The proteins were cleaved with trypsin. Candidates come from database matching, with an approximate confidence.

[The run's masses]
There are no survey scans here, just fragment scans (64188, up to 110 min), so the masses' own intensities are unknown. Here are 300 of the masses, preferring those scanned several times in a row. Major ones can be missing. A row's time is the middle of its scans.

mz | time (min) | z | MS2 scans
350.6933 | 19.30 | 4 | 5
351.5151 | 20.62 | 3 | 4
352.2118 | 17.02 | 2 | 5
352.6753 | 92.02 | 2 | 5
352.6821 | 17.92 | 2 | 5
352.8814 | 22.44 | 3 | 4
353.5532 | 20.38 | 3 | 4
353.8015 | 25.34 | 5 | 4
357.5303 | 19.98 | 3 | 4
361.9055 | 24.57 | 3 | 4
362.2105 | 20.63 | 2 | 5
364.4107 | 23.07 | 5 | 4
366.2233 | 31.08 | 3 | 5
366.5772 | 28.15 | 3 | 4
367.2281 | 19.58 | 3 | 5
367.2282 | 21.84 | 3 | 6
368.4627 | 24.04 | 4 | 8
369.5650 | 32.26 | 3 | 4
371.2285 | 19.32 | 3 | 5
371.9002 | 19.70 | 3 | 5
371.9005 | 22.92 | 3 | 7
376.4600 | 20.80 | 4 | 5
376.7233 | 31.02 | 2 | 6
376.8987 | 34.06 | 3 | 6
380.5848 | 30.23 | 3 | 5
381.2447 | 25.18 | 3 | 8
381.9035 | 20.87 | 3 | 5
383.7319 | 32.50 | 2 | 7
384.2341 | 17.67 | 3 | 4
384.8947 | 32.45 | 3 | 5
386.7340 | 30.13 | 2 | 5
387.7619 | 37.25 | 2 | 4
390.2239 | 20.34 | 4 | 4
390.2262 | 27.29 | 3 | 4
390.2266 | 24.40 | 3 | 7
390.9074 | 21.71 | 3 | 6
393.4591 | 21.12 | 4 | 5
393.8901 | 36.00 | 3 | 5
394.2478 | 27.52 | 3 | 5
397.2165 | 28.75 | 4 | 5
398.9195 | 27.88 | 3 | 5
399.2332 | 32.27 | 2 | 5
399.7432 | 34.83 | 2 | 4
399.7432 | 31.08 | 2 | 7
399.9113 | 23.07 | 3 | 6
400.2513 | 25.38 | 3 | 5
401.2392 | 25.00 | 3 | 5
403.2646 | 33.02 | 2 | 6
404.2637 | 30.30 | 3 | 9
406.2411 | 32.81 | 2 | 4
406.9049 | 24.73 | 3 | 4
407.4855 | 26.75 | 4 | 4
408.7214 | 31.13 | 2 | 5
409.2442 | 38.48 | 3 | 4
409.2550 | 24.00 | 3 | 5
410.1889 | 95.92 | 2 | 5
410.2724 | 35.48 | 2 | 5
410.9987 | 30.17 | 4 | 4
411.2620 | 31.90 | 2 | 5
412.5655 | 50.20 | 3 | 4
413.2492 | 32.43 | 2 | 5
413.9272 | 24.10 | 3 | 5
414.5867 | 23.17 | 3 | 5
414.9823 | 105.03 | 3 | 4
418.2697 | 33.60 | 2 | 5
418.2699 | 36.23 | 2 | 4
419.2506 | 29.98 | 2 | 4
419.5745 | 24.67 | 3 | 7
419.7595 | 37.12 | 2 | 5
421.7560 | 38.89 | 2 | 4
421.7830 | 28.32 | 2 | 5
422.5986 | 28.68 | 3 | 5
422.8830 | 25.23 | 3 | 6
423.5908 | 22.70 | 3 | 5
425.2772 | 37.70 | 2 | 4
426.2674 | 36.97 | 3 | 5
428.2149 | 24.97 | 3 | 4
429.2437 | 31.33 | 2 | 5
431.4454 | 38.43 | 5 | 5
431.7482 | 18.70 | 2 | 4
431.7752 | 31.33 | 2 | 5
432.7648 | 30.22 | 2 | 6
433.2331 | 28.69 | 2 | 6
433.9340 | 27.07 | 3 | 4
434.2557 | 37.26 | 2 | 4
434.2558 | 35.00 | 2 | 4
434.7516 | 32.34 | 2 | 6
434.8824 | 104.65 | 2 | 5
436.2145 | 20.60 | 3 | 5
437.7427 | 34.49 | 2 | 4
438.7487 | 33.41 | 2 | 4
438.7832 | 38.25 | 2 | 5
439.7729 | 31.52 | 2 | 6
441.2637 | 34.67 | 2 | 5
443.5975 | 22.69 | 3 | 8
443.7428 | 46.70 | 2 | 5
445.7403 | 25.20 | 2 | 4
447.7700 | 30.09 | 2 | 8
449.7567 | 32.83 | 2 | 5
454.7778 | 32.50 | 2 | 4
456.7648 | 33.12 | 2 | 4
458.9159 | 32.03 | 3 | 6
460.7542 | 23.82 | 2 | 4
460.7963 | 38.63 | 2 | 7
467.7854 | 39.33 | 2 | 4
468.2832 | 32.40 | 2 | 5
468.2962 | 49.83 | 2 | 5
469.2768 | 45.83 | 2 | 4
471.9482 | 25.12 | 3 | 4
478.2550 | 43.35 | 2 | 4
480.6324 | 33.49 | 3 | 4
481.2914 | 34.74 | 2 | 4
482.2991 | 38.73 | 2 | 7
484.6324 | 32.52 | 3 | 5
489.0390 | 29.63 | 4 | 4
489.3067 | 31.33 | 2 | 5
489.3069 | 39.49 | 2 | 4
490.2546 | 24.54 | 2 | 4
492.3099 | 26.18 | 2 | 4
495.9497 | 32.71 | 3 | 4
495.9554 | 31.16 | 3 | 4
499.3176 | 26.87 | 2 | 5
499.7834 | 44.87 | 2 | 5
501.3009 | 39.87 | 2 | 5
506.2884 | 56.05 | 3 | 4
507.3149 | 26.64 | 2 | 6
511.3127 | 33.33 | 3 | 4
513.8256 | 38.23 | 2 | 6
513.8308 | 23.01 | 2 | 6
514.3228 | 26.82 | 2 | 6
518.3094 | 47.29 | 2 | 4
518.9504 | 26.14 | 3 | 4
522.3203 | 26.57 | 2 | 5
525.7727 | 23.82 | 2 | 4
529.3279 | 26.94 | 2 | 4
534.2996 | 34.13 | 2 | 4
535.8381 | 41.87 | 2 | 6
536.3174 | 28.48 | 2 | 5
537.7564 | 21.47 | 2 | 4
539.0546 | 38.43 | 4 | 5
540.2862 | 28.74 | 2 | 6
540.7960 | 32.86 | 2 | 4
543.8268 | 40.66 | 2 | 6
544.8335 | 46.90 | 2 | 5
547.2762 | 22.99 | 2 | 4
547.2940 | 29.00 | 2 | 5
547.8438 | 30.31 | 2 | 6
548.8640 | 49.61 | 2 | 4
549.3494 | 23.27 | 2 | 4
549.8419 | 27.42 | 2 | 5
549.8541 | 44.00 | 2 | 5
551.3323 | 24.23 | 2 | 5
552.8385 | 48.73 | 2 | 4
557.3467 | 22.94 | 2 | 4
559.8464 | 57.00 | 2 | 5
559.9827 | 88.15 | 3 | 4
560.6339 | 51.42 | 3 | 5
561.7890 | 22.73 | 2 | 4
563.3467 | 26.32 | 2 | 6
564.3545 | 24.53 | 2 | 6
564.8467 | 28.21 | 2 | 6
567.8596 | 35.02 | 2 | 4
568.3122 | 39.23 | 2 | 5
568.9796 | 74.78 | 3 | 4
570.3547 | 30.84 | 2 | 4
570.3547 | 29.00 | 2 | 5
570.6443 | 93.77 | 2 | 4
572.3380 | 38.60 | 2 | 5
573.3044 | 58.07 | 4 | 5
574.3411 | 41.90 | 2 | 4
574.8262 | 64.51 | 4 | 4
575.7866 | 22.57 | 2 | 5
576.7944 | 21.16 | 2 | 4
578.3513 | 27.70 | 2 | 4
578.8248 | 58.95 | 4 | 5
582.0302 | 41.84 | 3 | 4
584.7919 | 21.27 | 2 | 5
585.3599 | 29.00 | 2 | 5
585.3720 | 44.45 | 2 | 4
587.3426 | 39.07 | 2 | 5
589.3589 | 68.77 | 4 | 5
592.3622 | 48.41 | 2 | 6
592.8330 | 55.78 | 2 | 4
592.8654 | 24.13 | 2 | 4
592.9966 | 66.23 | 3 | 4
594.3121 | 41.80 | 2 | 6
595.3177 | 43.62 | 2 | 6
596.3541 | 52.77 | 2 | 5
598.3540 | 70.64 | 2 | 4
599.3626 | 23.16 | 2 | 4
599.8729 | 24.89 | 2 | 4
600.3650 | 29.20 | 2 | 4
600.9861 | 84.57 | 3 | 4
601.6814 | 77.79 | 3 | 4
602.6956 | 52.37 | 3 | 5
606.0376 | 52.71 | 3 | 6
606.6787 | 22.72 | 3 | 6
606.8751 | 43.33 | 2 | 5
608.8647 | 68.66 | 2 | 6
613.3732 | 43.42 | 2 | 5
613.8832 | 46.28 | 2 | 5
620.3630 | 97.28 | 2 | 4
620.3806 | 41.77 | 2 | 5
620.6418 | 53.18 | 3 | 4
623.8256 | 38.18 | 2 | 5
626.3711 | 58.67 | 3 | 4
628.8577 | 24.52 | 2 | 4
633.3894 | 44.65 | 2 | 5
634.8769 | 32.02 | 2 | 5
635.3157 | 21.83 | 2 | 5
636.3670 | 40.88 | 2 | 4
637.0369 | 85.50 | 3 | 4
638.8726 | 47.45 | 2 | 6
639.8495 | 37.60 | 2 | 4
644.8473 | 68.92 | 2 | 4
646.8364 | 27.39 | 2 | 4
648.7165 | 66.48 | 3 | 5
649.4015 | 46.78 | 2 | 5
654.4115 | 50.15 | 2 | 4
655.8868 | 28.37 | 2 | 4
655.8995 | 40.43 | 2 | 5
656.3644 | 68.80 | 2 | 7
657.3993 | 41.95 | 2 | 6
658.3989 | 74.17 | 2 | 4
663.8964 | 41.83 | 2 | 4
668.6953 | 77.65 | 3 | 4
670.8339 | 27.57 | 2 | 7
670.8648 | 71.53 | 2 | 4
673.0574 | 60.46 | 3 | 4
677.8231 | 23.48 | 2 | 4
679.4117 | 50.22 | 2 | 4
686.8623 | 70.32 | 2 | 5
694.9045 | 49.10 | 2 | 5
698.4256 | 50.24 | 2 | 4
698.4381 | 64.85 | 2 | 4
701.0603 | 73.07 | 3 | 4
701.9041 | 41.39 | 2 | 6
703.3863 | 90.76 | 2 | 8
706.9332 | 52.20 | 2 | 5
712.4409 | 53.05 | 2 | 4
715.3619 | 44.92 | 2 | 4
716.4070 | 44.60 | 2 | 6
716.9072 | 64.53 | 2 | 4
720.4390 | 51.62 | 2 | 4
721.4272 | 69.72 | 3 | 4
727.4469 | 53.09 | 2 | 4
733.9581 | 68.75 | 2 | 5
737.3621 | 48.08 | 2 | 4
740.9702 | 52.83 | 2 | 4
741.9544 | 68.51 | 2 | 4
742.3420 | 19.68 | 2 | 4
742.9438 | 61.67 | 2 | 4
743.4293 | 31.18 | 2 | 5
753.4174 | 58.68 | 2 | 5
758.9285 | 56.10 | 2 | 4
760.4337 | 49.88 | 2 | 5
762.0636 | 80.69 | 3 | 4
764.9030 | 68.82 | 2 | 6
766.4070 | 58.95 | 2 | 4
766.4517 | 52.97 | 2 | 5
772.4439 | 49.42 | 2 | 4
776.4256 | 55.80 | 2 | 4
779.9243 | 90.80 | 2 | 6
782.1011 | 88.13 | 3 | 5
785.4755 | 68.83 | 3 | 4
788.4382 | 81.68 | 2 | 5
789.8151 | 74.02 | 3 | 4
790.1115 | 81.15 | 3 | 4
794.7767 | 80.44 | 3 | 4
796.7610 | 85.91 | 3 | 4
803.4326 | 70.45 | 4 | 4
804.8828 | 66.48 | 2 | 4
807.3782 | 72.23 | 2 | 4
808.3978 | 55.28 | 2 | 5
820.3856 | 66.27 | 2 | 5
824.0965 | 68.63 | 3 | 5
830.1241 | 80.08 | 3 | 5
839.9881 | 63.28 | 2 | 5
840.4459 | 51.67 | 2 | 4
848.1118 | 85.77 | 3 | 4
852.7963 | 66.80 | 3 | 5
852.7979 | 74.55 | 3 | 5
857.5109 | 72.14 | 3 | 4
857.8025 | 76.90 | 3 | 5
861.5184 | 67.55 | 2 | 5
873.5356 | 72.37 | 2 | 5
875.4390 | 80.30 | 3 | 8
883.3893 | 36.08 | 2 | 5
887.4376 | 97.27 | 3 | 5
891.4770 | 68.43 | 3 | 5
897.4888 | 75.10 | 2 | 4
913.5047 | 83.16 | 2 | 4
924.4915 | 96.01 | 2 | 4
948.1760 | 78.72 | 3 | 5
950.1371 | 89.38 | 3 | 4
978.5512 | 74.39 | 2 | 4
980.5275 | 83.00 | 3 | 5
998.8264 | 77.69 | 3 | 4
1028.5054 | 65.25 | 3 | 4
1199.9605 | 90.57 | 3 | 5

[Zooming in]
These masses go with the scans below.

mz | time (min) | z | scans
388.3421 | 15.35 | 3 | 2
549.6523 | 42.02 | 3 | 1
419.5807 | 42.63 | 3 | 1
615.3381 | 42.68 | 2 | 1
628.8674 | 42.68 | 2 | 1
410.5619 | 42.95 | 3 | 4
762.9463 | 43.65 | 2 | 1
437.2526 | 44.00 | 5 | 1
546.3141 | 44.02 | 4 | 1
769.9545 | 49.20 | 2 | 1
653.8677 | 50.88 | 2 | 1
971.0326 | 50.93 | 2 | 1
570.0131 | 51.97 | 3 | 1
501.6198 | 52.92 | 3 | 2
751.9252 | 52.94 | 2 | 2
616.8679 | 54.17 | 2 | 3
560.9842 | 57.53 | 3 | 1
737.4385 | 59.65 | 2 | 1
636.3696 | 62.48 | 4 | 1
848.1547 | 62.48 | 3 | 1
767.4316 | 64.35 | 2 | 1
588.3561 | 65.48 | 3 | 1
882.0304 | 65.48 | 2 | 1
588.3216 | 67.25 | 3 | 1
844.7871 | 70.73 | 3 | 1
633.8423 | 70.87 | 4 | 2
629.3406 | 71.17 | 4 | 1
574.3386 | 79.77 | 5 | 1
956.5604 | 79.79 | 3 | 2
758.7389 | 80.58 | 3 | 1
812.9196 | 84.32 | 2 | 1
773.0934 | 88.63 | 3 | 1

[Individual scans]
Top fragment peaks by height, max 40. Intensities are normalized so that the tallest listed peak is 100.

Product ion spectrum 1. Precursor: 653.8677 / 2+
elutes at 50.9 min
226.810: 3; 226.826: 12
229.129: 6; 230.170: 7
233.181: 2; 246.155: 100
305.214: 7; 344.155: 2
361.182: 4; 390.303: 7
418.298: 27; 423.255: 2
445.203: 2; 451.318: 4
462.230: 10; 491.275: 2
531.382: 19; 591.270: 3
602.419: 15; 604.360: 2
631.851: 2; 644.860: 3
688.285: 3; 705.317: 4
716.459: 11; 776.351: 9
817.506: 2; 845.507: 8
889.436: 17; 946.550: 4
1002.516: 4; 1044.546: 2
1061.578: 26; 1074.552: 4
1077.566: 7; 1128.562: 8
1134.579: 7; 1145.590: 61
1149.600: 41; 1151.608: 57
Peaks accounted for: [(246.16, "y2"), (361.18, "y3"), (462.23, "y4"), (591.27, "y5"), (705.32, "y6"), (776.35, "y7"), (889.44, "y8"), (418.30, "b1"), (531.38, "b2"), (602.42, "b3"), (716.46, "b4"), (845.51, "b5"), (946.55, "b6"), (1061.58, "b7"), (229.13, "y2-NH3"), (344.16, "y3-NH3"), (445.20, "y4-NH3"), (688.29, "y6-NH3"), (1044.55, "b7-NH3"), (390.30, "a1"), (817.51, "a5"), (644.86, "parent-H2O(2+)"), (305.21, "cleaved tag")]
Call: [TMTpro]-LLANETDAR
Match confidence: firm, 99%
Lower-ranked matches: n/a

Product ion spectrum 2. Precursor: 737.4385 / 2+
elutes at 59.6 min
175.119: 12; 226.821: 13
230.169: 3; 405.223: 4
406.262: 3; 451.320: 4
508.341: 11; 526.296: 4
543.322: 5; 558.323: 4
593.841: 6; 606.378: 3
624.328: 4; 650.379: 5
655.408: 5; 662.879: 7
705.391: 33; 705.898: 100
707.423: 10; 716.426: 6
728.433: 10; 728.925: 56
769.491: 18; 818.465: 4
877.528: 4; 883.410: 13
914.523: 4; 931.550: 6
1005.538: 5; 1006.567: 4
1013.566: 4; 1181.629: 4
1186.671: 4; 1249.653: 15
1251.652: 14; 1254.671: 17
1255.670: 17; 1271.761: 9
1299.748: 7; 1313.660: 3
Peaks accounted for: [(175.12, "y1"), (543.32, "y5"), (769.49, "y7"), (1013.57, "y9"), (705.39, "b3"), (818.47, "b4"), (931.55, "b5"), (558.32, "b7(2+)"), (1186.67, "b8"), (593.84, "b8(2+)"), (1299.75, "b9"), (650.38, "b9(2+)"), (526.30, "y5-NH3"), (914.52, "b5-NH3"), (1271.76, "a9"), (728.43, "parent-H2O(2+)"), (728.93, "parent-NH3(2+)")]
Call: [TMTpro]-REDLIPSALR
Match confidence: firm, 99%
Lower-ranked matches: n/a

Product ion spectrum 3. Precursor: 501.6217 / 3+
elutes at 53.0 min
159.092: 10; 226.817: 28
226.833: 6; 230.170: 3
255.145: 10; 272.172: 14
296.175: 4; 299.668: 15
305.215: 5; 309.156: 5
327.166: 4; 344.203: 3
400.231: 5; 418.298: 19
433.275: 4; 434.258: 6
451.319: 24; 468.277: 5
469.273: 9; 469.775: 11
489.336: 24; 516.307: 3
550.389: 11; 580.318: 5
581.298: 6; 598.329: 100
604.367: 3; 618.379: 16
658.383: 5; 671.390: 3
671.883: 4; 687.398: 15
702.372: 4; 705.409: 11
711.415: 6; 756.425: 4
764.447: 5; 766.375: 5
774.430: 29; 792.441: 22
Peaks accounted for: [(272.17, "y2"), (400.23, "y3"), (598.33, "y5"), (299.67, "y5(2+)"), (711.42, "y6"), (418.30, "b1"), (489.34, "b2"), (618.38, "b3"), (705.41, "b4"), (792.44, "b5"), (255.15, "y2-NH3"), (580.32, "y5-H2O"), (581.30, "y5-NH3"), (687.40, "b4-H2O"), (774.43, "b5-H2O"), (764.45, "a5"), (309.16, "int PTQ-H2O"), (327.17, "int PTQ"), (305.22, "cleaved tag")]
Call: [TMTpro]-LAESSLPTQPR
Match confidence: firm, 99%
Lower-ranked matches: n/a

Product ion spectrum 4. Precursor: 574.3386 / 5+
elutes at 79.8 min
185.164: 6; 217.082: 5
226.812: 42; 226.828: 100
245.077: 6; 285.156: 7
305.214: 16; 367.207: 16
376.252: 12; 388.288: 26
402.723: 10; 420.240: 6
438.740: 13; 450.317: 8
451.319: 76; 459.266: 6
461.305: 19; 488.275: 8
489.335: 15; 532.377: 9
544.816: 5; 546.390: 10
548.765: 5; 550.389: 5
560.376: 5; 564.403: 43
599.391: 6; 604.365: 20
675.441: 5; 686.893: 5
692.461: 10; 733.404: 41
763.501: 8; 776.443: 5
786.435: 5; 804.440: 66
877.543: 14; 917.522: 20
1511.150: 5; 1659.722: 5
Peaks accounted for: [(451.32, "y1"), (564.40, "y2"), (692.46, "y3"), (763.50, "y4"), (877.54, "y5"), (376.25, "b1"), (489.34, "b2"), (604.37, "b3"), (733.40, "b4"), (804.44, "b5"), (917.52, "b6"), (546.39, "y2-H2O"), (675.44, "y3-NH3"), (786.44, "b5-H2O"), (776.44, "a5"), (217.08, "int DE-CO"), (245.08, "int DE"), (285.16, "int AVN"), (532.38, "int VK[TMTpro]"), (305.21, "cleaved tag")]
Call: [TMTpro]-ALDEALVK[TMTpro]GDEAAVNAQLK[TMTpro]
Match confidence: firm, 99%
Lower-ranked matches: n/a

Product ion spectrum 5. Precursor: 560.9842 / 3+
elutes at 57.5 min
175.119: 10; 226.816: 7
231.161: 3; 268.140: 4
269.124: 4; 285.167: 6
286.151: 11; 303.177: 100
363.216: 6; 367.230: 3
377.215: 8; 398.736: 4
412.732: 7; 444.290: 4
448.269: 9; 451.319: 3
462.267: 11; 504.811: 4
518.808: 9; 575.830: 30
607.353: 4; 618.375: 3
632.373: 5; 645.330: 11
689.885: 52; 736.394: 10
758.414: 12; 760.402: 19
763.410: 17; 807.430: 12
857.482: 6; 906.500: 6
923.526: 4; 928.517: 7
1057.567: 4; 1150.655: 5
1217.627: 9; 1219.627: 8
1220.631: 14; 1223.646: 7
Peaks accounted for: [(175.12, "y1"), (303.18, "y2"), (645.33, "y5"), (758.41, "y6"), (857.48, "y7"), (928.52, "y8"), (1057.57, "y9"), (1220.63, "y10"), (231.16, "b1(2+)"), (377.22, "b3(2+)"), (412.73, "b4(2+)"), (923.53, "b5"), (462.27, "b5(2+)"), (518.81, "b6(2+)"), (1150.66, "b7"), (575.83, "b7(2+)"), (632.37, "b8(2+)"), (689.89, "b9(2+)"), (285.17, "y2-H2O"), (286.15, "y2-NH3"), (607.35, "b2-NH3"), (736.39, "b3-NH3"), (807.43, "b4-NH3"), (906.50, "b5-NH3")]
Call: [TMTpro]-RYEAVLNLDQR
Match confidence: firm, 99%
Lower-ranked matches: n/a

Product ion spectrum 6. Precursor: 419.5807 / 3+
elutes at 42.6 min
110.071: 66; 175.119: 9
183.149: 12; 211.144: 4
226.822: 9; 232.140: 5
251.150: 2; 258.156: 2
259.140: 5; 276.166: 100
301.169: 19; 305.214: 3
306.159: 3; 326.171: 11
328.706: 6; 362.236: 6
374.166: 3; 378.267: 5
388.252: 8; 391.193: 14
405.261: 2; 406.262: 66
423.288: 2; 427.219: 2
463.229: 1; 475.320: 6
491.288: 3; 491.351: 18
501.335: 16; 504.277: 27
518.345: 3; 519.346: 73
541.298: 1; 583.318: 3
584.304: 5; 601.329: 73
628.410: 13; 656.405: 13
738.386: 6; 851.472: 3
Peaks accounted for: [(175.12, "y1"), (276.17, "y2"), (391.19, "y3"), (504.28, "y4"), (601.33, "y5"), (301.17, "y5(2+)"), (738.39, "y6"), (851.47, "y7"), (406.26, "b1"), (519.35, "b2"), (656.41, "b3"), (328.71, "b3(2+)"), (491.29, "b6(2+)"), (258.16, "y2-H2O"), (259.14, "y2-NH3"), (374.17, "y3-NH3"), (583.32, "y5-H2O"), (584.30, "y5-NH3"), (501.34, "b2-H2O"), (378.27, "a1"), (491.35, "a2"), (628.41, "a3"), (183.15, "int PL-CO"), (211.14, "int PL"), (251.15, "int LH"), (326.17, "int PLD"), (427.22, "int PLDT"), (463.23, "int HPLD"), (110.07, "imm(H)"), (305.21, "cleaved tag")]
Call: [TMTpro]-TLHPLDTR
Match confidence: firm, 99%
Lower-ranked matches: n/a

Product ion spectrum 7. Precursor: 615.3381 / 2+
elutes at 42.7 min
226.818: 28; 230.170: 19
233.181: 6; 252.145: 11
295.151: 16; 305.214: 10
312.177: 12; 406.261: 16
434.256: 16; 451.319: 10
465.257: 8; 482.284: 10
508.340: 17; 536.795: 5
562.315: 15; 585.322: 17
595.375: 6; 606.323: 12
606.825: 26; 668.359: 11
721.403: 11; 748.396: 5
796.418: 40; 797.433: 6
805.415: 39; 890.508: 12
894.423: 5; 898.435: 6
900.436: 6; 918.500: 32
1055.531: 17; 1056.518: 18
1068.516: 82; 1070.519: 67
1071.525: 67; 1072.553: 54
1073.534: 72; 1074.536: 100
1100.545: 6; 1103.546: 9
Peaks accounted for: [(312.18, "y2"), (482.28, "y4"), (668.36, "y5"), (796.42, "y6"), (434.26, "b1"), (562.32, "b2"), (748.40, "b3"), (805.42, "b4"), (918.50, "b5"), (295.15, "y2-NH3"), (465.26, "y4-NH3"), (406.26, "a1"), (890.51, "a5"), (606.83, "parent-NH3(2+)"), (305.21, "cleaved tag")]
Call: [TMTpro]-EQWGIHR
Match confidence: firm, 98%
Lower-ranked matches: n/a

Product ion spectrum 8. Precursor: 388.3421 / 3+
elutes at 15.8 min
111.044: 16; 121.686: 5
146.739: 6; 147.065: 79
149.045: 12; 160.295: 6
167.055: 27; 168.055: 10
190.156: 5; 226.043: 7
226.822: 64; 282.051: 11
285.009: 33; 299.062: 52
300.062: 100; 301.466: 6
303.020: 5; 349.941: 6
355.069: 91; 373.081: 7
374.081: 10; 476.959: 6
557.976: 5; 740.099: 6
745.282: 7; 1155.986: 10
Peaks accounted for: nothing assigned
Call: none found

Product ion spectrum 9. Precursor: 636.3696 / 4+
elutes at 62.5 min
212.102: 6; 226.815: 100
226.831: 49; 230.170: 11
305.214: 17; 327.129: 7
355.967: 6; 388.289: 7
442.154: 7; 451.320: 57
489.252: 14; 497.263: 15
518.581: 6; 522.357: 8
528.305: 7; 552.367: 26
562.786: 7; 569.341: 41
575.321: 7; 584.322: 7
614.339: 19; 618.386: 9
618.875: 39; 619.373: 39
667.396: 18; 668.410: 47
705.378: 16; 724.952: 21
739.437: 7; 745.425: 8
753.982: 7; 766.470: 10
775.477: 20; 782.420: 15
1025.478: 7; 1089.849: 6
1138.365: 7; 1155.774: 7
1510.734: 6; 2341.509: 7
Peaks accounted for: [(451.32, "y1"), (552.37, "y2"), (667.40, "y3"), (782.42, "y4"), (497.26, "y6(2+)"), (705.38, "b4"), (569.34, "b5(2+)"), (618.88, "b6(2+)"), (668.41, "b7(2+)"), (724.95, "b8(2+)"), (775.48, "b9(2+)"), (766.47, "b9-H2O(2+)"), (212.10, "int PN"), (327.13, "int PND"), (442.15, "int PNDD"), (305.21, "cleaved tag"), (619.37, "b6(2+) iso1")]
Call: [TMTpro]-IDGN[Deamidated]K[TMTpro]VVLTPNDDTK[TMTpro]
Match confidence: good, 95%
Lower-ranked matches: n/a

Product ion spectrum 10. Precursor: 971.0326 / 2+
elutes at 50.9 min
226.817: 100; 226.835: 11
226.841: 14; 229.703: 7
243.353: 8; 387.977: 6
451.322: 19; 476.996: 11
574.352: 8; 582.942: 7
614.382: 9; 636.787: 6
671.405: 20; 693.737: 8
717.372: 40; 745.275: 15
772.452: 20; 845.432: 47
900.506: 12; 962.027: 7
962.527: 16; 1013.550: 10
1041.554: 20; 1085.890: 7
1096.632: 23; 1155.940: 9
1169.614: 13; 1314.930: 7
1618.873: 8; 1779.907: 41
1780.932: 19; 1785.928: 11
Peaks accounted for: [(451.32, "y1"), (614.38, "y2"), (671.41, "y3"), (772.45, "y4"), (900.51, "y5"), (1096.63, "y7"), (717.37, "b4"), (845.43, "b5"), (1041.55, "b7"), (1169.61, "b8"), (574.35, "a3"), (962.03, "parent-H2O(2+)"), (962.53, "parent-NH3(2+)")]
Call: [TMTpro]-Q[Ammonia-loss]SVDQPVQTGYK[TMTpro]
Match confidence: fair, 70%
Lower-ranked matches: n/a

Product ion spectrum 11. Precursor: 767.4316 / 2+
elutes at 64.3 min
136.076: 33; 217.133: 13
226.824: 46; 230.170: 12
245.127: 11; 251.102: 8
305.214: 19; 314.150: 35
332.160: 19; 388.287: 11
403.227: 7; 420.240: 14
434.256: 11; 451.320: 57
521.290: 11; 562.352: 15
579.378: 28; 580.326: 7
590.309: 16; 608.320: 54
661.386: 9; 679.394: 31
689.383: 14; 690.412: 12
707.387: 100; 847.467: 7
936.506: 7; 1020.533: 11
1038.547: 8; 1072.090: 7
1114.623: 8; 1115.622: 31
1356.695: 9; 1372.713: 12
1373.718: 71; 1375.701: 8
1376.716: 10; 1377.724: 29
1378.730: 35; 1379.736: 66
Peaks accounted for: [(1114.62, "y10"), (420.24, "b1"), (661.39, "b3"), (305.21, "cleaved tag")]
Call: [TMTpro]-DQLQGILASER
Match confidence: tentative, 60%
Lower-ranked matches: n/a

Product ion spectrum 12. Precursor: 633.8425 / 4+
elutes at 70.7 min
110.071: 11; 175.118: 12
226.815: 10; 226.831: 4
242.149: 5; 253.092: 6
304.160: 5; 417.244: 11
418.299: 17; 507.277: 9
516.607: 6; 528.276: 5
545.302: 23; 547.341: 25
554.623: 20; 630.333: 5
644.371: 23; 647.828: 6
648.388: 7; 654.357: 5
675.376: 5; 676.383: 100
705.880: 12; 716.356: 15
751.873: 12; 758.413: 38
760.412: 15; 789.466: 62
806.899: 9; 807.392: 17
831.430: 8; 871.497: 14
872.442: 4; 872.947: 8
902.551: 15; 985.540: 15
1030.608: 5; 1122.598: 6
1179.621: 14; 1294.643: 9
Peaks accounted for: [(175.12, "y1"), (304.16, "y2"), (417.24, "y3"), (545.30, "y4"), (644.37, "y5"), (758.41, "y6"), (871.50, "y7"), (985.54, "y8"), (1122.60, "y9"), (1179.62, "y10"), (1294.64, "y11"), (647.83, "y11(2+)"), (716.36, "y12(2+)"), (751.87, "y13(2+)"), (872.44, "y15(2+)"), (418.30, "b1"), (547.34, "b2"), (676.38, "b3"), (789.47, "b4"), (902.55, "b5"), (1030.61, "b6"), (705.88, "b10(2+)"), (516.61, "b11(3+)"), (831.43, "b12(2+)"), (554.62, "b12(3+)"), (630.33, "b14(3+)"), (528.28, "y4-NH3"), (806.90, "y14-H2O(2+)"), (807.39, "y14-NH3(2+)"), (648.39, "a3"), (242.15, "int IQ"), (253.09, "int HD"), (110.07, "imm(H)"), (872.95, "y15(2+) iso1")]
Call: [TMTpro]-LEEIIQAHDGHNLNVQLER
Match confidence: firm, 99%
Lower-ranked matches: n/a

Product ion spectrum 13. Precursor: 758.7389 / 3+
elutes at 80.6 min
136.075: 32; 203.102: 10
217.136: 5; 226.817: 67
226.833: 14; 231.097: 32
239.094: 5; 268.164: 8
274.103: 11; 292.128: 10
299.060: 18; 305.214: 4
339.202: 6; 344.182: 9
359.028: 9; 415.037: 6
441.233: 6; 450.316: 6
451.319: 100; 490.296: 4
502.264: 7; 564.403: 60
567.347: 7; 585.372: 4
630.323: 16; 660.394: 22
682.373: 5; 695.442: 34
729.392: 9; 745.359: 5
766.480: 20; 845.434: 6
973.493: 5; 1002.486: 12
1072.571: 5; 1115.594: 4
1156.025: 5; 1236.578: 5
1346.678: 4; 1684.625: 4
Peaks accounted for: [(451.32, "y1"), (564.40, "y2"), (695.44, "y3"), (766.48, "y4"), (1115.59, "y7"), (231.10, "b2"), (344.18, "b3"), (441.23, "b4"), (682.37, "b7"), (845.43, "b8"), (973.49, "b9"), (1072.57, "b10"), (203.10, "a2"), (268.16, "int PIG"), (274.10, "int SGE"), (292.13, "int YQ"), (339.20, "int PIGA"), (502.26, "int PIGAY"), (630.32, "int PIGAYQ"), (136.08, "imm(Y)"), (305.21, "cleaved tag")]
Call: TELPIGAYQVSGEYAMIK[TMTpro]
Match confidence: tentative, 50%
Lower-ranked matches: TELPLGAYQVSGEYAMIK[TMTpro], tentative, 50%

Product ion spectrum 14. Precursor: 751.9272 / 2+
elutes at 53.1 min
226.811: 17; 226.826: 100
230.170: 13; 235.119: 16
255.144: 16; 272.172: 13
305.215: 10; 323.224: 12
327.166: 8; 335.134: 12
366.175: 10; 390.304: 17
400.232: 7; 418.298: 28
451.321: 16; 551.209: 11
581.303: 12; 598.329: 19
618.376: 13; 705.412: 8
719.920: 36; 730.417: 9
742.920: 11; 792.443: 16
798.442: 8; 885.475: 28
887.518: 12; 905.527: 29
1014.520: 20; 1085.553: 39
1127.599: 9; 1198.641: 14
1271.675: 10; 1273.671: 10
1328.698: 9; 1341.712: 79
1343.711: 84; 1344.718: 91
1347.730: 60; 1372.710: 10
Same neutral mass as scan 3, in a different charge state and at about the same time. Recurring here: that scan's b1, b3, b4, b5, y2, y3 and y5.
Peaks accounted for: [(272.17, "y2"), (400.23, "y3"), (598.33, "y5"), (798.44, "y7"), (885.48, "y8"), (1014.52, "y9"), (1085.55, "y10"), (418.30, "b1"), (618.38, "b3"), (705.41, "b4"), (792.44, "b5"), (905.53, "b6"), (255.14, "y2-NH3"), (581.30, "y5-NH3"), (887.52, "b6-H2O"), (390.30, "a1"), (742.92, "parent-H2O(2+)"), (327.17, "int PTQ"), (305.22, "cleaved tag")]
Call: [TMTpro]-LAESSLPTQPR
Match confidence: firm, 99%
Lower-ranked matches: n/a

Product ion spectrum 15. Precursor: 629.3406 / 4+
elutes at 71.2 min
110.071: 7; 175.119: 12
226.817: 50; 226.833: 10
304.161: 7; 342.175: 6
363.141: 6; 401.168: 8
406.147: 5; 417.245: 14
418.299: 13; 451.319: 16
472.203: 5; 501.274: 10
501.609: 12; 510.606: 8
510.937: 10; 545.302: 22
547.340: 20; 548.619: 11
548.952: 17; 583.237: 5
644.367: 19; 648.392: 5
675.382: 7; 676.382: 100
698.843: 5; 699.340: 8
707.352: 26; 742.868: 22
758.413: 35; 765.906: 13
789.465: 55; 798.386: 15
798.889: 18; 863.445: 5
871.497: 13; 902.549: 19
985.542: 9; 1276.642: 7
Against scan 12, this peptide measures about 18.01 Da lighter. Recurring here: scan 12's y1, y2, y3, y4, y5, y6, y7 and y8. Moved by the same mass, divided by the ion's charge: scan 12's b11(3+) to 510.61, b12(3+) to 548.62, y11 to 1276.64, y12(2+) to 707.35, y13(2+) to 742.87.
Peaks accounted for: [(175.12, "y1"), (304.16, "y2"), (417.25, "y3"), (545.30, "y4"), (644.37, "y5"), (758.41, "y6"), (871.50, "y7"), (985.54, "y8"), (1276.64, "y11"), (707.35, "y12(2+)"), (742.87, "y13(2+)"), (863.45, "y15(2+)"), (418.30, "b1"), (547.34, "b2"), (676.38, "b3"), (789.47, "b4"), (902.55, "b5"), (510.61, "b11(3+)"), (548.62, "b12(3+)"), (698.84, "y12-NH3(2+)"), (798.39, "y14-NH3(2+)"), (648.39, "a3"), (342.18, "int NLN"), (363.14, "int AHD[Dehydrated]G"), (406.15, "int D[Dehydrated]GHN"), (110.07, "imm(H)"), (510.94, "b11(3+) iso1"), (548.95, "b12(3+) iso1"), (699.34, "y12-NH3(2+) iso1"), (798.89, "y14-NH3(2+) iso1")]
Call: [TMTpro]-LEEIIQAHD[Dehydrated]GHNLNVQLER
Match confidence: good, 85%
Lower-ranked matches: n/a

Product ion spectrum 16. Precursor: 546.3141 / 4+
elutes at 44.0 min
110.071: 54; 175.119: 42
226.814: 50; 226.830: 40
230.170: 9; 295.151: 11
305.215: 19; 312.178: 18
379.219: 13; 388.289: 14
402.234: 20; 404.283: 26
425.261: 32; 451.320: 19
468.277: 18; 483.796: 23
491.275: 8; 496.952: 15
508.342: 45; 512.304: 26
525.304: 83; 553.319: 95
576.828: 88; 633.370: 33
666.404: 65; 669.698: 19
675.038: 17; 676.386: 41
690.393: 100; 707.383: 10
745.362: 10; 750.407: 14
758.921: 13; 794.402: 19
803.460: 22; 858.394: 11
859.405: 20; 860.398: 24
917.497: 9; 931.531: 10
Peaks accounted for: [(175.12, "y1"), (312.18, "y2"), (425.26, "y3"), (553.32, "y4"), (666.40, "y5"), (803.46, "y6"), (402.23, "y6(2+)"), (917.50, "y7"), (483.80, "b3(2+)"), (512.30, "b4(2+)"), (576.83, "b5(2+)"), (633.37, "b6(2+)"), (690.39, "b7(2+)"), (758.92, "b8(2+)"), (295.15, "y2-NH3"), (750.41, "b8-NH3(2+)"), (110.07, "imm(H)"), (305.22, "cleaved tag")]
Call: [TMTpro]-NDK[TMTpro]GELNHIQIHR
Match confidence: firm, 99%
Lower-ranked matches: n/a

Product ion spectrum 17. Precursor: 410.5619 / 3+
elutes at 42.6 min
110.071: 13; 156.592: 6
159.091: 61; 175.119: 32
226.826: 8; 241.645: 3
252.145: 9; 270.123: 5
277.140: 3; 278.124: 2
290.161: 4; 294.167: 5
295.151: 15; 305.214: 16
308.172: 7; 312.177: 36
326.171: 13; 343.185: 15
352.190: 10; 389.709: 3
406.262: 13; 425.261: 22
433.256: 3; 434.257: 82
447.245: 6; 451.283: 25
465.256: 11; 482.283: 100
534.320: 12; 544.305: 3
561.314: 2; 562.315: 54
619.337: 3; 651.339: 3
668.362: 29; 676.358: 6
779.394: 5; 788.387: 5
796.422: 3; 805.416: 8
Same neutral mass as scan 7, at another charge and at about the same time. Recurring here: that scan's b1, b2, b4, y2, y4, y5 and y6.
Peaks accounted for: [(175.12, "y1"), (312.18, "y2"), (156.59, "y2(2+)"), (425.26, "y3"), (482.28, "y4"), (241.65, "y4(2+)"), (668.36, "y5"), (796.42, "y6"), (434.26, "b1"), (562.32, "b2"), (805.42, "b4"), (294.17, "y2-H2O"), (295.15, "y2-NH3"), (465.26, "y4-NH3"), (651.34, "y5-NH3"), (326.17, "y5-NH3(2+)"), (779.39, "y6-NH3"), (544.31, "b2-H2O"), (788.39, "b4-NH3"), (406.26, "a1"), (534.32, "a2"), (308.17, "int GIH"), (110.07, "imm(H)"), (159.09, "imm(W)"), (305.21, "cleaved tag")]
Call: [TMTpro]-EQWGIHR
Match confidence: firm, 99%
Lower-ranked matches: n/a

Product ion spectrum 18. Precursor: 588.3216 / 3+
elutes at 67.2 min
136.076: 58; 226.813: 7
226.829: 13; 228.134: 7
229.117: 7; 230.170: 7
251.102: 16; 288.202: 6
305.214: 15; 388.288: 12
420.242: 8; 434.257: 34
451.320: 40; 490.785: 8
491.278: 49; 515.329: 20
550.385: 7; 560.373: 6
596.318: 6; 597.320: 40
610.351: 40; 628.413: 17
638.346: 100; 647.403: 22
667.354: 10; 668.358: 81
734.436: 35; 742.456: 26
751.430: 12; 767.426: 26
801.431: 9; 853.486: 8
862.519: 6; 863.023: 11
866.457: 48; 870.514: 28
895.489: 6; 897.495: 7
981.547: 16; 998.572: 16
Peaks accounted for: [(451.32, "y1"), (550.39, "y2"), (647.40, "y3"), (734.44, "y4"), (897.50, "y5"), (434.26, "b1"), (491.28, "b2"), (638.35, "b3"), (751.43, "b4"), (866.46, "b5"), (610.35, "a3"), (229.12, "int ID"), (251.10, "int YS"), (136.08, "imm(Y)"), (305.21, "cleaved tag")]
Call: [TMTpro]-EGFIDYSN[Ammonia-loss]VK[TMTpro]
Match confidence: fair, 75%
Lower-ranked matches: n/a

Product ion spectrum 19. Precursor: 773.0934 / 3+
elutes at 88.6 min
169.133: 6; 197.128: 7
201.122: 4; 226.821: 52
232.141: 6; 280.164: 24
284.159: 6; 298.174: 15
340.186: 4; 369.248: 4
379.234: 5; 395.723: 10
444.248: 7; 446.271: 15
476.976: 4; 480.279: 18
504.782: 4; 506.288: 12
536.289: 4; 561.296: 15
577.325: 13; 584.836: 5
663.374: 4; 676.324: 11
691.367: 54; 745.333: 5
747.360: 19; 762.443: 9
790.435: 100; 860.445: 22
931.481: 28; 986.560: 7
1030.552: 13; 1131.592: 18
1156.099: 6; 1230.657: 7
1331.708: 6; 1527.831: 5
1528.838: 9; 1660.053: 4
Peaks accounted for: [(232.14, "y2"), (446.27, "y4"), (561.30, "y5"), (676.32, "y6"), (747.36, "y7"), (860.45, "y8"), (931.48, "y9"), (1030.55, "y10"), (1131.59, "y11"), (1230.66, "y12"), (1331.71, "y13"), (1527.83, "y15"), (506.29, "b2"), (577.33, "b3"), (691.37, "b4"), (790.44, "b5"), (986.56, "b7"), (663.37, "a4"), (762.44, "a5"), (169.13, "int VP-CO"), (197.13, "int VP"), (201.12, "int VT"), (280.16, "int PVT-H2O"), (298.17, "int PVT")]
Call: [TMTpro]-SNANVPVTVTVALADDLTGR
Match confidence: firm, 99%
Lower-ranked matches: n/a

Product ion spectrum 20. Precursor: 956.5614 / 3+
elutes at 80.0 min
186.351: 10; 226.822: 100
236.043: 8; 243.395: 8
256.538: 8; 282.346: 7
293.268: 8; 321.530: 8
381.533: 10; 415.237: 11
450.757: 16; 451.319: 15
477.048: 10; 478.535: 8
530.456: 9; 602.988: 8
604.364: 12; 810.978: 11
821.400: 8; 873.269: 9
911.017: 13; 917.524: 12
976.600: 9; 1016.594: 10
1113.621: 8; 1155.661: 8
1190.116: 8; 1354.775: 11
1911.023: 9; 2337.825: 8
Same neutral mass as scan 4, at another charge and at about the same time. Recurring here: scan 4's b3, b6 and y1.
Peaks accounted for: [(451.32, "y1"), (976.60, "y6"), (604.36, "b3"), (917.52, "b6"), (1016.59, "b7"), (810.98, "b10(2+)"), (911.02, "b12(2+)")]
Call: [TMTpro]-ALDEALVK[TMTpro]GDEAAVNAQLK[TMTpro]
Match confidence: good, 90%
Lower-ranked matches: n/a

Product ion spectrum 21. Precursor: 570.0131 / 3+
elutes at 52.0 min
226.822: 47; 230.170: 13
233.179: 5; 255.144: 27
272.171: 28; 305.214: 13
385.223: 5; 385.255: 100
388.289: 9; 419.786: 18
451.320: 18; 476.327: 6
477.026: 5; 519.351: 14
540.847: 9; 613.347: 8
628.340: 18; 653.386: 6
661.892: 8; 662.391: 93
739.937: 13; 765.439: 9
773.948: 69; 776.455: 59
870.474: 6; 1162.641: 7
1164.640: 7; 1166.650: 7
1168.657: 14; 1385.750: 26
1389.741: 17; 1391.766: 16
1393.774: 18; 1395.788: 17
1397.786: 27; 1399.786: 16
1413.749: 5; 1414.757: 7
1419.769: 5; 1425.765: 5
Peaks accounted for: [(272.17, "y2"), (385.26, "y3"), (628.34, "y5"), (870.47, "y7"), (419.79, "b2(2+)"), (476.33, "b3(2+)"), (540.85, "b4(2+)"), (662.39, "b6(2+)"), (255.14, "y2-NH3"), (653.39, "b6-H2O(2+)"), (305.21, "cleaved tag")]
Call: [TMTpro]-TK[TMTpro]IEQDIPR
Match confidence: firm, 99%
Lower-ranked matches: n/a

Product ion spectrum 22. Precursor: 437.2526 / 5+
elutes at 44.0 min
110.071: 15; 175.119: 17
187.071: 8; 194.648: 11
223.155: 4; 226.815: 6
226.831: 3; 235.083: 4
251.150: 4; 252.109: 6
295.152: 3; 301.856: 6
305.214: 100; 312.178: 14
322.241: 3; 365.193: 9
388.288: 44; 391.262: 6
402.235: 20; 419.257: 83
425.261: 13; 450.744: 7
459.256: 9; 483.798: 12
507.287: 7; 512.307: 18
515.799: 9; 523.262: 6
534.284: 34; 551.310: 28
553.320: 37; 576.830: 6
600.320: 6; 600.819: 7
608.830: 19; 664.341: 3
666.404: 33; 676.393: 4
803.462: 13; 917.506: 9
Same neutral mass as scan 16, at another charge and at about the same time. Recurring here: scan 16's y1, y2, y3, y4, y5, y6, y6(2+) and y7.
Peaks accounted for: [(175.12, "y1"), (312.18, "y2"), (425.26, "y3"), (553.32, "y4"), (666.40, "y5"), (803.46, "y6"), (402.24, "y6(2+)"), (917.51, "y7"), (459.26, "y7(2+)"), (515.80, "y8(2+)"), (608.83, "y10(2+)"), (419.26, "b1"), (534.28, "b2"), (483.80, "b3(2+)"), (512.31, "b4(2+)"), (576.83, "b5(2+)"), (295.15, "y2-NH3"), (450.74, "y7-NH3(2+)"), (507.29, "y8-NH3(2+)"), (600.32, "y10-NH3(2+)"), (391.26, "a1"), (187.07, "int GE"), (223.16, "int HI-CO"), (251.15, "int HI"), (252.11, "int NH"), (365.19, "int LNH"), (110.07, "imm(H)"), (305.21, "cleaved tag"), (600.82, "y10-NH3(2+) iso1")]
Call: [TMTpro]-NDK[TMTpro]GELNHIQIHR
Match confidence: firm, 99%
Lower-ranked matches: n/a

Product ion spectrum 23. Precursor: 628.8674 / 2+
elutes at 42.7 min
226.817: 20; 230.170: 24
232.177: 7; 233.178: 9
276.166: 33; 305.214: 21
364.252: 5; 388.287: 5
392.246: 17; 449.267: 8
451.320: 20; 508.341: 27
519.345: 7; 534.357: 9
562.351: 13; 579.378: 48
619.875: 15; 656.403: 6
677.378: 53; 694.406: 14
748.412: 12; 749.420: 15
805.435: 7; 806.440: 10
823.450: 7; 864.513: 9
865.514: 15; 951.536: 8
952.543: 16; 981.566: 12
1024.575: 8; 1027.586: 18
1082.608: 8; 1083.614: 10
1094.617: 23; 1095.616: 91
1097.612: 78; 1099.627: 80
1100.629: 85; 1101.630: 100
Same neutral mass as scan 6, in a different charge state and at about the same time. Shared peaks include that scan's b2, b3 and y2.
Peaks accounted for: [(276.17, "y2"), (519.35, "b2"), (656.40, "b3"), (981.57, "b6"), (1082.61, "b7"), (305.21, "cleaved tag"), (1083.61, "b7 iso1")]
Call: [TMTpro]-TLHPLDTR
Match confidence: good, 90%
Lower-ranked matches: n/a

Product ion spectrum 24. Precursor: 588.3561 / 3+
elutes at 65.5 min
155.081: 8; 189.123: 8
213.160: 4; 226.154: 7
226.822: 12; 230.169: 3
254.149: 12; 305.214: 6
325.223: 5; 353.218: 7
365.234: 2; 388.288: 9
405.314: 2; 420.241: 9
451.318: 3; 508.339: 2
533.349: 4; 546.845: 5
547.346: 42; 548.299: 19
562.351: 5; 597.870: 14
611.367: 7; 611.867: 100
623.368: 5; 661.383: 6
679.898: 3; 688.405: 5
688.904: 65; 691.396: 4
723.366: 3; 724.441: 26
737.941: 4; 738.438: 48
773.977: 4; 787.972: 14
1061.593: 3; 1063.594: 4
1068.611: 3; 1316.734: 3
Peaks accounted for: [(189.12, "y2"), (420.24, "b1"), (548.30, "b2"), (661.38, "b3"), (547.35, "b4(2+)"), (611.87, "b5(2+)"), (688.90, "b7(2+)"), (738.44, "b8(2+)"), (787.97, "b9(2+)"), (679.90, "b7-H2O(2+)"), (155.08, "int PG"), (213.16, "int VI"), (254.15, "int PGV"), (353.22, "int PGVV"), (562.35, "int K[TMTpro]E"), (305.21, "cleaved tag")]
Call: [TMTpro]-DQLK[TMTpro]EPGVVIG
Match confidence: firm, 99%
Lower-ranked matches: n/a

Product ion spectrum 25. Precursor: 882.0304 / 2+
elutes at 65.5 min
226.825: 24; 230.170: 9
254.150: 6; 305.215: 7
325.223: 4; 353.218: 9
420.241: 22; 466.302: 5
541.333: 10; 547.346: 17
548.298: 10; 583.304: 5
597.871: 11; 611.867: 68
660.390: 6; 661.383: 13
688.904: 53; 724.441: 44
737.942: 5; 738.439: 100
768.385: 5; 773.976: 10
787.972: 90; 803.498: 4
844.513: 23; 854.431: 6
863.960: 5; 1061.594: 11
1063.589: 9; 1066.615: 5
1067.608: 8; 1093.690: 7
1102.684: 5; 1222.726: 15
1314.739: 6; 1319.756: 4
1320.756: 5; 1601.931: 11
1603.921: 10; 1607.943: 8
Same neutral mass as scan 24, at another charge and at about the same time. Shared peaks include scan 24's b1, b2, b3, b5(2+), b7(2+), b8(2+) and b9(2+).
Peaks accounted for: [(541.33, "y6"), (1102.68, "y8"), (420.24, "b1"), (548.30, "b2"), (661.38, "b3"), (1093.69, "b4"), (1222.73, "b5"), (611.87, "b5(2+)"), (660.39, "b6(2+)"), (688.90, "b7(2+)"), (738.44, "b8(2+)"), (787.97, "b9(2+)"), (844.51, "b10(2+)"), (254.15, "int PGV"), (353.22, "int PGVV"), (466.30, "int PGVVI"), (803.50, "int QLK[TMTpro]E"), (305.22, "cleaved tag")]
Call: [TMTpro]-DQLK[TMTpro]EPGVVIG
Match confidence: firm, 99%
Lower-ranked matches: n/a

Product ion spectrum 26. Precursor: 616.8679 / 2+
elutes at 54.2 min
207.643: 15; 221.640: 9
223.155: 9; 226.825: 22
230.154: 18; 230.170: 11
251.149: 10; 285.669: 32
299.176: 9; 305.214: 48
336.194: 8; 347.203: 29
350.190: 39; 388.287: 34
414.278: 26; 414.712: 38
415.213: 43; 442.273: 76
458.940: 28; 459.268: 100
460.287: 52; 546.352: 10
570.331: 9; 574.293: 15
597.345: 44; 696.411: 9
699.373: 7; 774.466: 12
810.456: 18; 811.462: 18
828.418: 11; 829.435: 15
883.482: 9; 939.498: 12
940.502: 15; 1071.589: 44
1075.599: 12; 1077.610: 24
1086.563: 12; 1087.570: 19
Peaks accounted for: nothing assigned
Call: unassigned
A peptide near this m/z would explain some peaks: [TMTpro]-HQEELK[TMTpro]FENVHLATR (4+), giving y3 347.20, y4 460.29, b2 570.33, y5 597.35, y6 696.41, b3 699.37, y7 810.46, b4 828.42, y8 939.50, y9 1086.56

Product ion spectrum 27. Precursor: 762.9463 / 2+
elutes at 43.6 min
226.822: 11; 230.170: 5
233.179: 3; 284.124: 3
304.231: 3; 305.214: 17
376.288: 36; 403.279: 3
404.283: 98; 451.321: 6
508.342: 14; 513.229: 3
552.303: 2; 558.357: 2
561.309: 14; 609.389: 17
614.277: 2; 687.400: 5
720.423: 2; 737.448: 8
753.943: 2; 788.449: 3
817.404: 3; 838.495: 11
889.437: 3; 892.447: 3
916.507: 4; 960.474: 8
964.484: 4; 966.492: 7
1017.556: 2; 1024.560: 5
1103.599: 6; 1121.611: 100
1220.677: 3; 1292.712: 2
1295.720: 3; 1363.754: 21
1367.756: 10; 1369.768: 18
Peaks accounted for: [(451.32, "y1"), (508.34, "y2"), (609.39, "y3"), (737.45, "y4"), (838.50, "y5"), (1024.56, "y7"), (1121.61, "y8"), (561.31, "y8(2+)"), (404.28, "b1"), (558.36, "b3"), (687.40, "b4"), (788.45, "b5"), (916.51, "b6"), (1017.56, "b7"), (720.42, "y4-NH3"), (1103.60, "y8-H2O"), (552.30, "y8-H2O(2+)"), (376.29, "a1"), (753.94, "parent-H2O(2+)"), (284.12, "int PGE"), (513.23, "int PGETQ"), (614.28, "int PGETQT"), (305.21, "cleaved tag")]
Call: [TMTpro]-VPGETQTGK[TMTpro]
Match confidence: firm, 99%
Lower-ranked matches: n/a

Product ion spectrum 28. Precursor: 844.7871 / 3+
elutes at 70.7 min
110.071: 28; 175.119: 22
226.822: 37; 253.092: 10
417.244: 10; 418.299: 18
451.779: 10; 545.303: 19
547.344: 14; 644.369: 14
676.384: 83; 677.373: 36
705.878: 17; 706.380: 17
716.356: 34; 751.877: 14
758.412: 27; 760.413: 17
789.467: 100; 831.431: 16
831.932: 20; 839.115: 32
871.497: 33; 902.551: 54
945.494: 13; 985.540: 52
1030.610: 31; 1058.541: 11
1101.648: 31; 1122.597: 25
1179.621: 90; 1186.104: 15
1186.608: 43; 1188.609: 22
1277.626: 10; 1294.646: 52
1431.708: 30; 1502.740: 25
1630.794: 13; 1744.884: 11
The same neutral mass as scan 12, in a different charge state and at about the same time. Shared peaks include scan 12's y6, y7, y8, y9, y10, y11, y12(2+) and y13(2+).
Peaks accounted for: [(175.12, "y1"), (417.24, "y3"), (545.30, "y4"), (644.37, "y5"), (758.41, "y6"), (871.50, "y7"), (985.54, "y8"), (1122.60, "y9"), (1179.62, "y10"), (1294.65, "y11"), (1431.71, "y12"), (716.36, "y12(2+)"), (1502.74, "y13"), (751.88, "y13(2+)"), (1630.79, "y14"), (418.30, "b1"), (547.34, "b2"), (676.38, "b3"), (789.47, "b4"), (902.55, "b5"), (1030.61, "b6"), (1101.65, "b7"), (677.37, "b9(2+)"), (705.88, "b10(2+)"), (831.43, "b12(2+)"), (1277.63, "y11-NH3"), (839.12, "parent-NH3(3+)"), (253.09, "int HD"), (110.07, "imm(H)"), (706.38, "b10(2+) iso1"), (831.93, "b12(2+) iso1")]
Call: [TMTpro]-LEEIIQAHDGHNLNVQLER
Match confidence: firm, 99%
Lower-ranked matches: n/a

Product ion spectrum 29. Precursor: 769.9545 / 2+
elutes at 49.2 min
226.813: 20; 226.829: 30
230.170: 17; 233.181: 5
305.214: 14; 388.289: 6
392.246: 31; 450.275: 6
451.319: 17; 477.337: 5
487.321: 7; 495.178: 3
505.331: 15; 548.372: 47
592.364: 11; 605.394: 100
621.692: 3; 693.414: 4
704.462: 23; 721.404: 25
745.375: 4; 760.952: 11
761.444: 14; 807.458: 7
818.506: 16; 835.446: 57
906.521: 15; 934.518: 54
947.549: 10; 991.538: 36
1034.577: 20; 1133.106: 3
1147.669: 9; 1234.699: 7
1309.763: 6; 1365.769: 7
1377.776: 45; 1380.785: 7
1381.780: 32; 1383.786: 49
Peaks accounted for: [(451.32, "y1"), (548.37, "y2"), (605.39, "y3"), (704.46, "y4"), (818.51, "y5"), (947.55, "y6"), (1034.58, "y7"), (1147.67, "y8"), (392.25, "b1"), (505.33, "b2"), (592.36, "b3"), (721.40, "b4"), (835.45, "b5"), (934.52, "b6"), (991.54, "b7"), (487.32, "b2-H2O"), (477.34, "a2"), (693.41, "a4"), (807.46, "a5"), (906.52, "a6"), (760.95, "parent-H2O(2+)"), (761.44, "parent-NH3(2+)"), (305.21, "cleaved tag")]
Call: [TMTpro]-SISENVGPK[TMTpro]
Match confidence: firm, 99%
Lower-ranked matches: n/a

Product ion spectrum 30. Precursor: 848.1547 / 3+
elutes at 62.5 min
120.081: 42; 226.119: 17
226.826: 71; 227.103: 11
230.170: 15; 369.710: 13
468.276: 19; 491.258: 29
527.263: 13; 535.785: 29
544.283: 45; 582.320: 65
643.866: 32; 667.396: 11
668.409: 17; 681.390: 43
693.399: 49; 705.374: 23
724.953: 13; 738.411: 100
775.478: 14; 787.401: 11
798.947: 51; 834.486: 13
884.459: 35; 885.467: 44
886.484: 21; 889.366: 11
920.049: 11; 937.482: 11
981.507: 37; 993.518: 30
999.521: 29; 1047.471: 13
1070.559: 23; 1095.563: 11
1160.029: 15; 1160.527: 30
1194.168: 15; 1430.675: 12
Same neutral mass as scan 9, in a different charge state and at about the same time. Recurring here: that scan's b4, b7(2+), b8(2+), b9(2+) and y3.
Peaks accounted for: [(667.40, "y3"), (993.52, "y6"), (705.37, "b4"), (668.41, "b7(2+)"), (724.95, "b8(2+)"), (775.48, "b9(2+)")]
Call: [TMTpro]-IDGN[Deamidated]K[TMTpro]VVLTPNDDTK[TMTpro]
Match confidence: tentative, 50%
Lower-ranked matches: n/a

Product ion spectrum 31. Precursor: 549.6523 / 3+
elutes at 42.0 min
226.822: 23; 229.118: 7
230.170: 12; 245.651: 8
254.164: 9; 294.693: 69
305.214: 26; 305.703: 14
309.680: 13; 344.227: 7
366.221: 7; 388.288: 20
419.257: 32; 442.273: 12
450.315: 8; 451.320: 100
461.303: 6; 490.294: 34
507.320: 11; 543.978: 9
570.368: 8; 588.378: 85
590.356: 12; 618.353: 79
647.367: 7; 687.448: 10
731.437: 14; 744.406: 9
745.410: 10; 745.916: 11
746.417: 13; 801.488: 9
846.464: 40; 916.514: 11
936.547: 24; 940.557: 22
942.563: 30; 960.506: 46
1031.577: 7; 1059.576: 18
Peaks accounted for: [(451.32, "y1"), (588.38, "y2"), (294.69, "y2(2+)"), (687.45, "y3"), (344.23, "y3(2+)"), (801.49, "y4"), (916.51, "y5"), (419.26, "b1"), (490.29, "b2"), (618.35, "b3"), (731.44, "b4"), (846.46, "b5"), (960.51, "b6"), (1059.58, "b7"), (570.37, "y2-H2O"), (590.36, "a3"), (1031.58, "a7"), (543.98, "parent-NH3(3+)"), (229.12, "int LD"), (305.21, "cleaved tag")]
Call: [TMTpro]-NAQLDNVHK[TMTpro]
Match confidence: firm, 99%
Lower-ranked matches: n/a

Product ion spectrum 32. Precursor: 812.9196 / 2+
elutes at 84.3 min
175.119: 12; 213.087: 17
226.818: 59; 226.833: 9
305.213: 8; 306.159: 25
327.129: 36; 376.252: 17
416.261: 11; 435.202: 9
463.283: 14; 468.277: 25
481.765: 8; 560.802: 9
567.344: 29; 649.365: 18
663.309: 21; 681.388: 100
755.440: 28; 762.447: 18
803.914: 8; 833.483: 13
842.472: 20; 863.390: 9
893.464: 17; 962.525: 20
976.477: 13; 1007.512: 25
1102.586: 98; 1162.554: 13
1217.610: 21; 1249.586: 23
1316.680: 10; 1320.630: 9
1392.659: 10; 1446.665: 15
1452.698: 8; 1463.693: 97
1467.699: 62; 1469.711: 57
Peaks accounted for: [(175.12, "y1"), (306.16, "y2"), (435.20, "y3"), (663.31, "y5"), (863.39, "y7"), (976.48, "y8"), (1162.55, "y9"), (1249.59, "y10"), (376.25, "b1"), (463.28, "b2"), (649.37, "b3"), (762.45, "b4"), (833.48, "b5"), (962.53, "b6"), (803.91, "parent-H2O(2+)"), (305.21, "cleaved tag")]
Call: [TMTpro]-ASWLAEVEEMR
Match confidence: firm, 99%
Lower-ranked matches: n/a

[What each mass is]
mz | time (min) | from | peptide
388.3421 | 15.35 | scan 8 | not assigned
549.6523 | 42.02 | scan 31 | [TMTpro]-NAQLDNVHK[TMTpro]
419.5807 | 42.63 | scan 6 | [TMTpro]-TLHPLDTR
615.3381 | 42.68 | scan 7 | [TMTpro]-EQWGIHR
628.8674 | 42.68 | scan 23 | [TMTpro]-TLHPLDTR
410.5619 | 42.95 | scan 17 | [TMTpro]-EQWGIHR
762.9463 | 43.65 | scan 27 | [TMTpro]-VPGETQTGK[TMTpro]
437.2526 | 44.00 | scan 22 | [TMTpro]-NDK[TMTpro]GELNHIQIHR
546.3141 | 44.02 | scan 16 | [TMTpro]-NDK[TMTpro]GELNHIQIHR
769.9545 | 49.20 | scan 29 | [TMTpro]-SISENVGPK[TMTpro]
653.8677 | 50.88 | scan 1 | [TMTpro]-LLANETDAR
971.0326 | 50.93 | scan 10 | [TMTpro]-Q[Ammonia-loss]SVDQPVQTGYK[TMTpro] (uncertain)
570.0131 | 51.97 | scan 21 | [TMTpro]-TK[TMTpro]IEQDIPR
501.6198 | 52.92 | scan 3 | [TMTpro]-LAESSLPTQPR
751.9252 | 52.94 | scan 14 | [TMTpro]-LAESSLPTQPR
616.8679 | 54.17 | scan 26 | not assigned
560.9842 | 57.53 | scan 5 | [TMTpro]-RYEAVLNLDQR
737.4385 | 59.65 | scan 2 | [TMTpro]-REDLIPSALR
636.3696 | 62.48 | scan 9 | [TMTpro]-IDGN[Deamidated]K[TMTpro]VVLTPNDDTK[TMTpro]
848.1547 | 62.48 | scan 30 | [TMTpro]-IDGN[Deamidated]K[TMTpro]VVLTPNDDTK[TMTpro] (uncertain)
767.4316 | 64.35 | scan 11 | [TMTpro]-DQLQGILASER (uncertain)
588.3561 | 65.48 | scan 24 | [TMTpro]-DQLK[TMTpro]EPGVVIG
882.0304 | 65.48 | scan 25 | [TMTpro]-DQLK[TMTpro]EPGVVIG
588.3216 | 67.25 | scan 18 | [TMTpro]-EGFIDYSN[Ammonia-loss]VK[TMTpro] (uncertain)
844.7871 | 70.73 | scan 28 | [TMTpro]-LEEIIQAHDGHNLNVQLER
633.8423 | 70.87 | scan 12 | [TMTpro]-LEEIIQAHDGHNLNVQLER
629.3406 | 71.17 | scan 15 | [TMTpro]-LEEIIQAHD[Dehydrated]GHNLNVQLER
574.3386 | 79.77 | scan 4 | [TMTpro]-ALDEALVK[TMTpro]GDEAAVNAQLK[TMTpro]
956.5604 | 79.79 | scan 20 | [TMTpro]-ALDEALVK[TMTpro]GDEAAVNAQLK[TMTpro]
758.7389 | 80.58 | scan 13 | TELPIGAYQVSGEYAMIK[TMTpro] (I or L uncertain)
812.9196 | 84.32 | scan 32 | [TMTpro]-ASWLAEVEEMR
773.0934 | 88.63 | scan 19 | [TMTpro]-SNANVPVTVTVALADDLTGR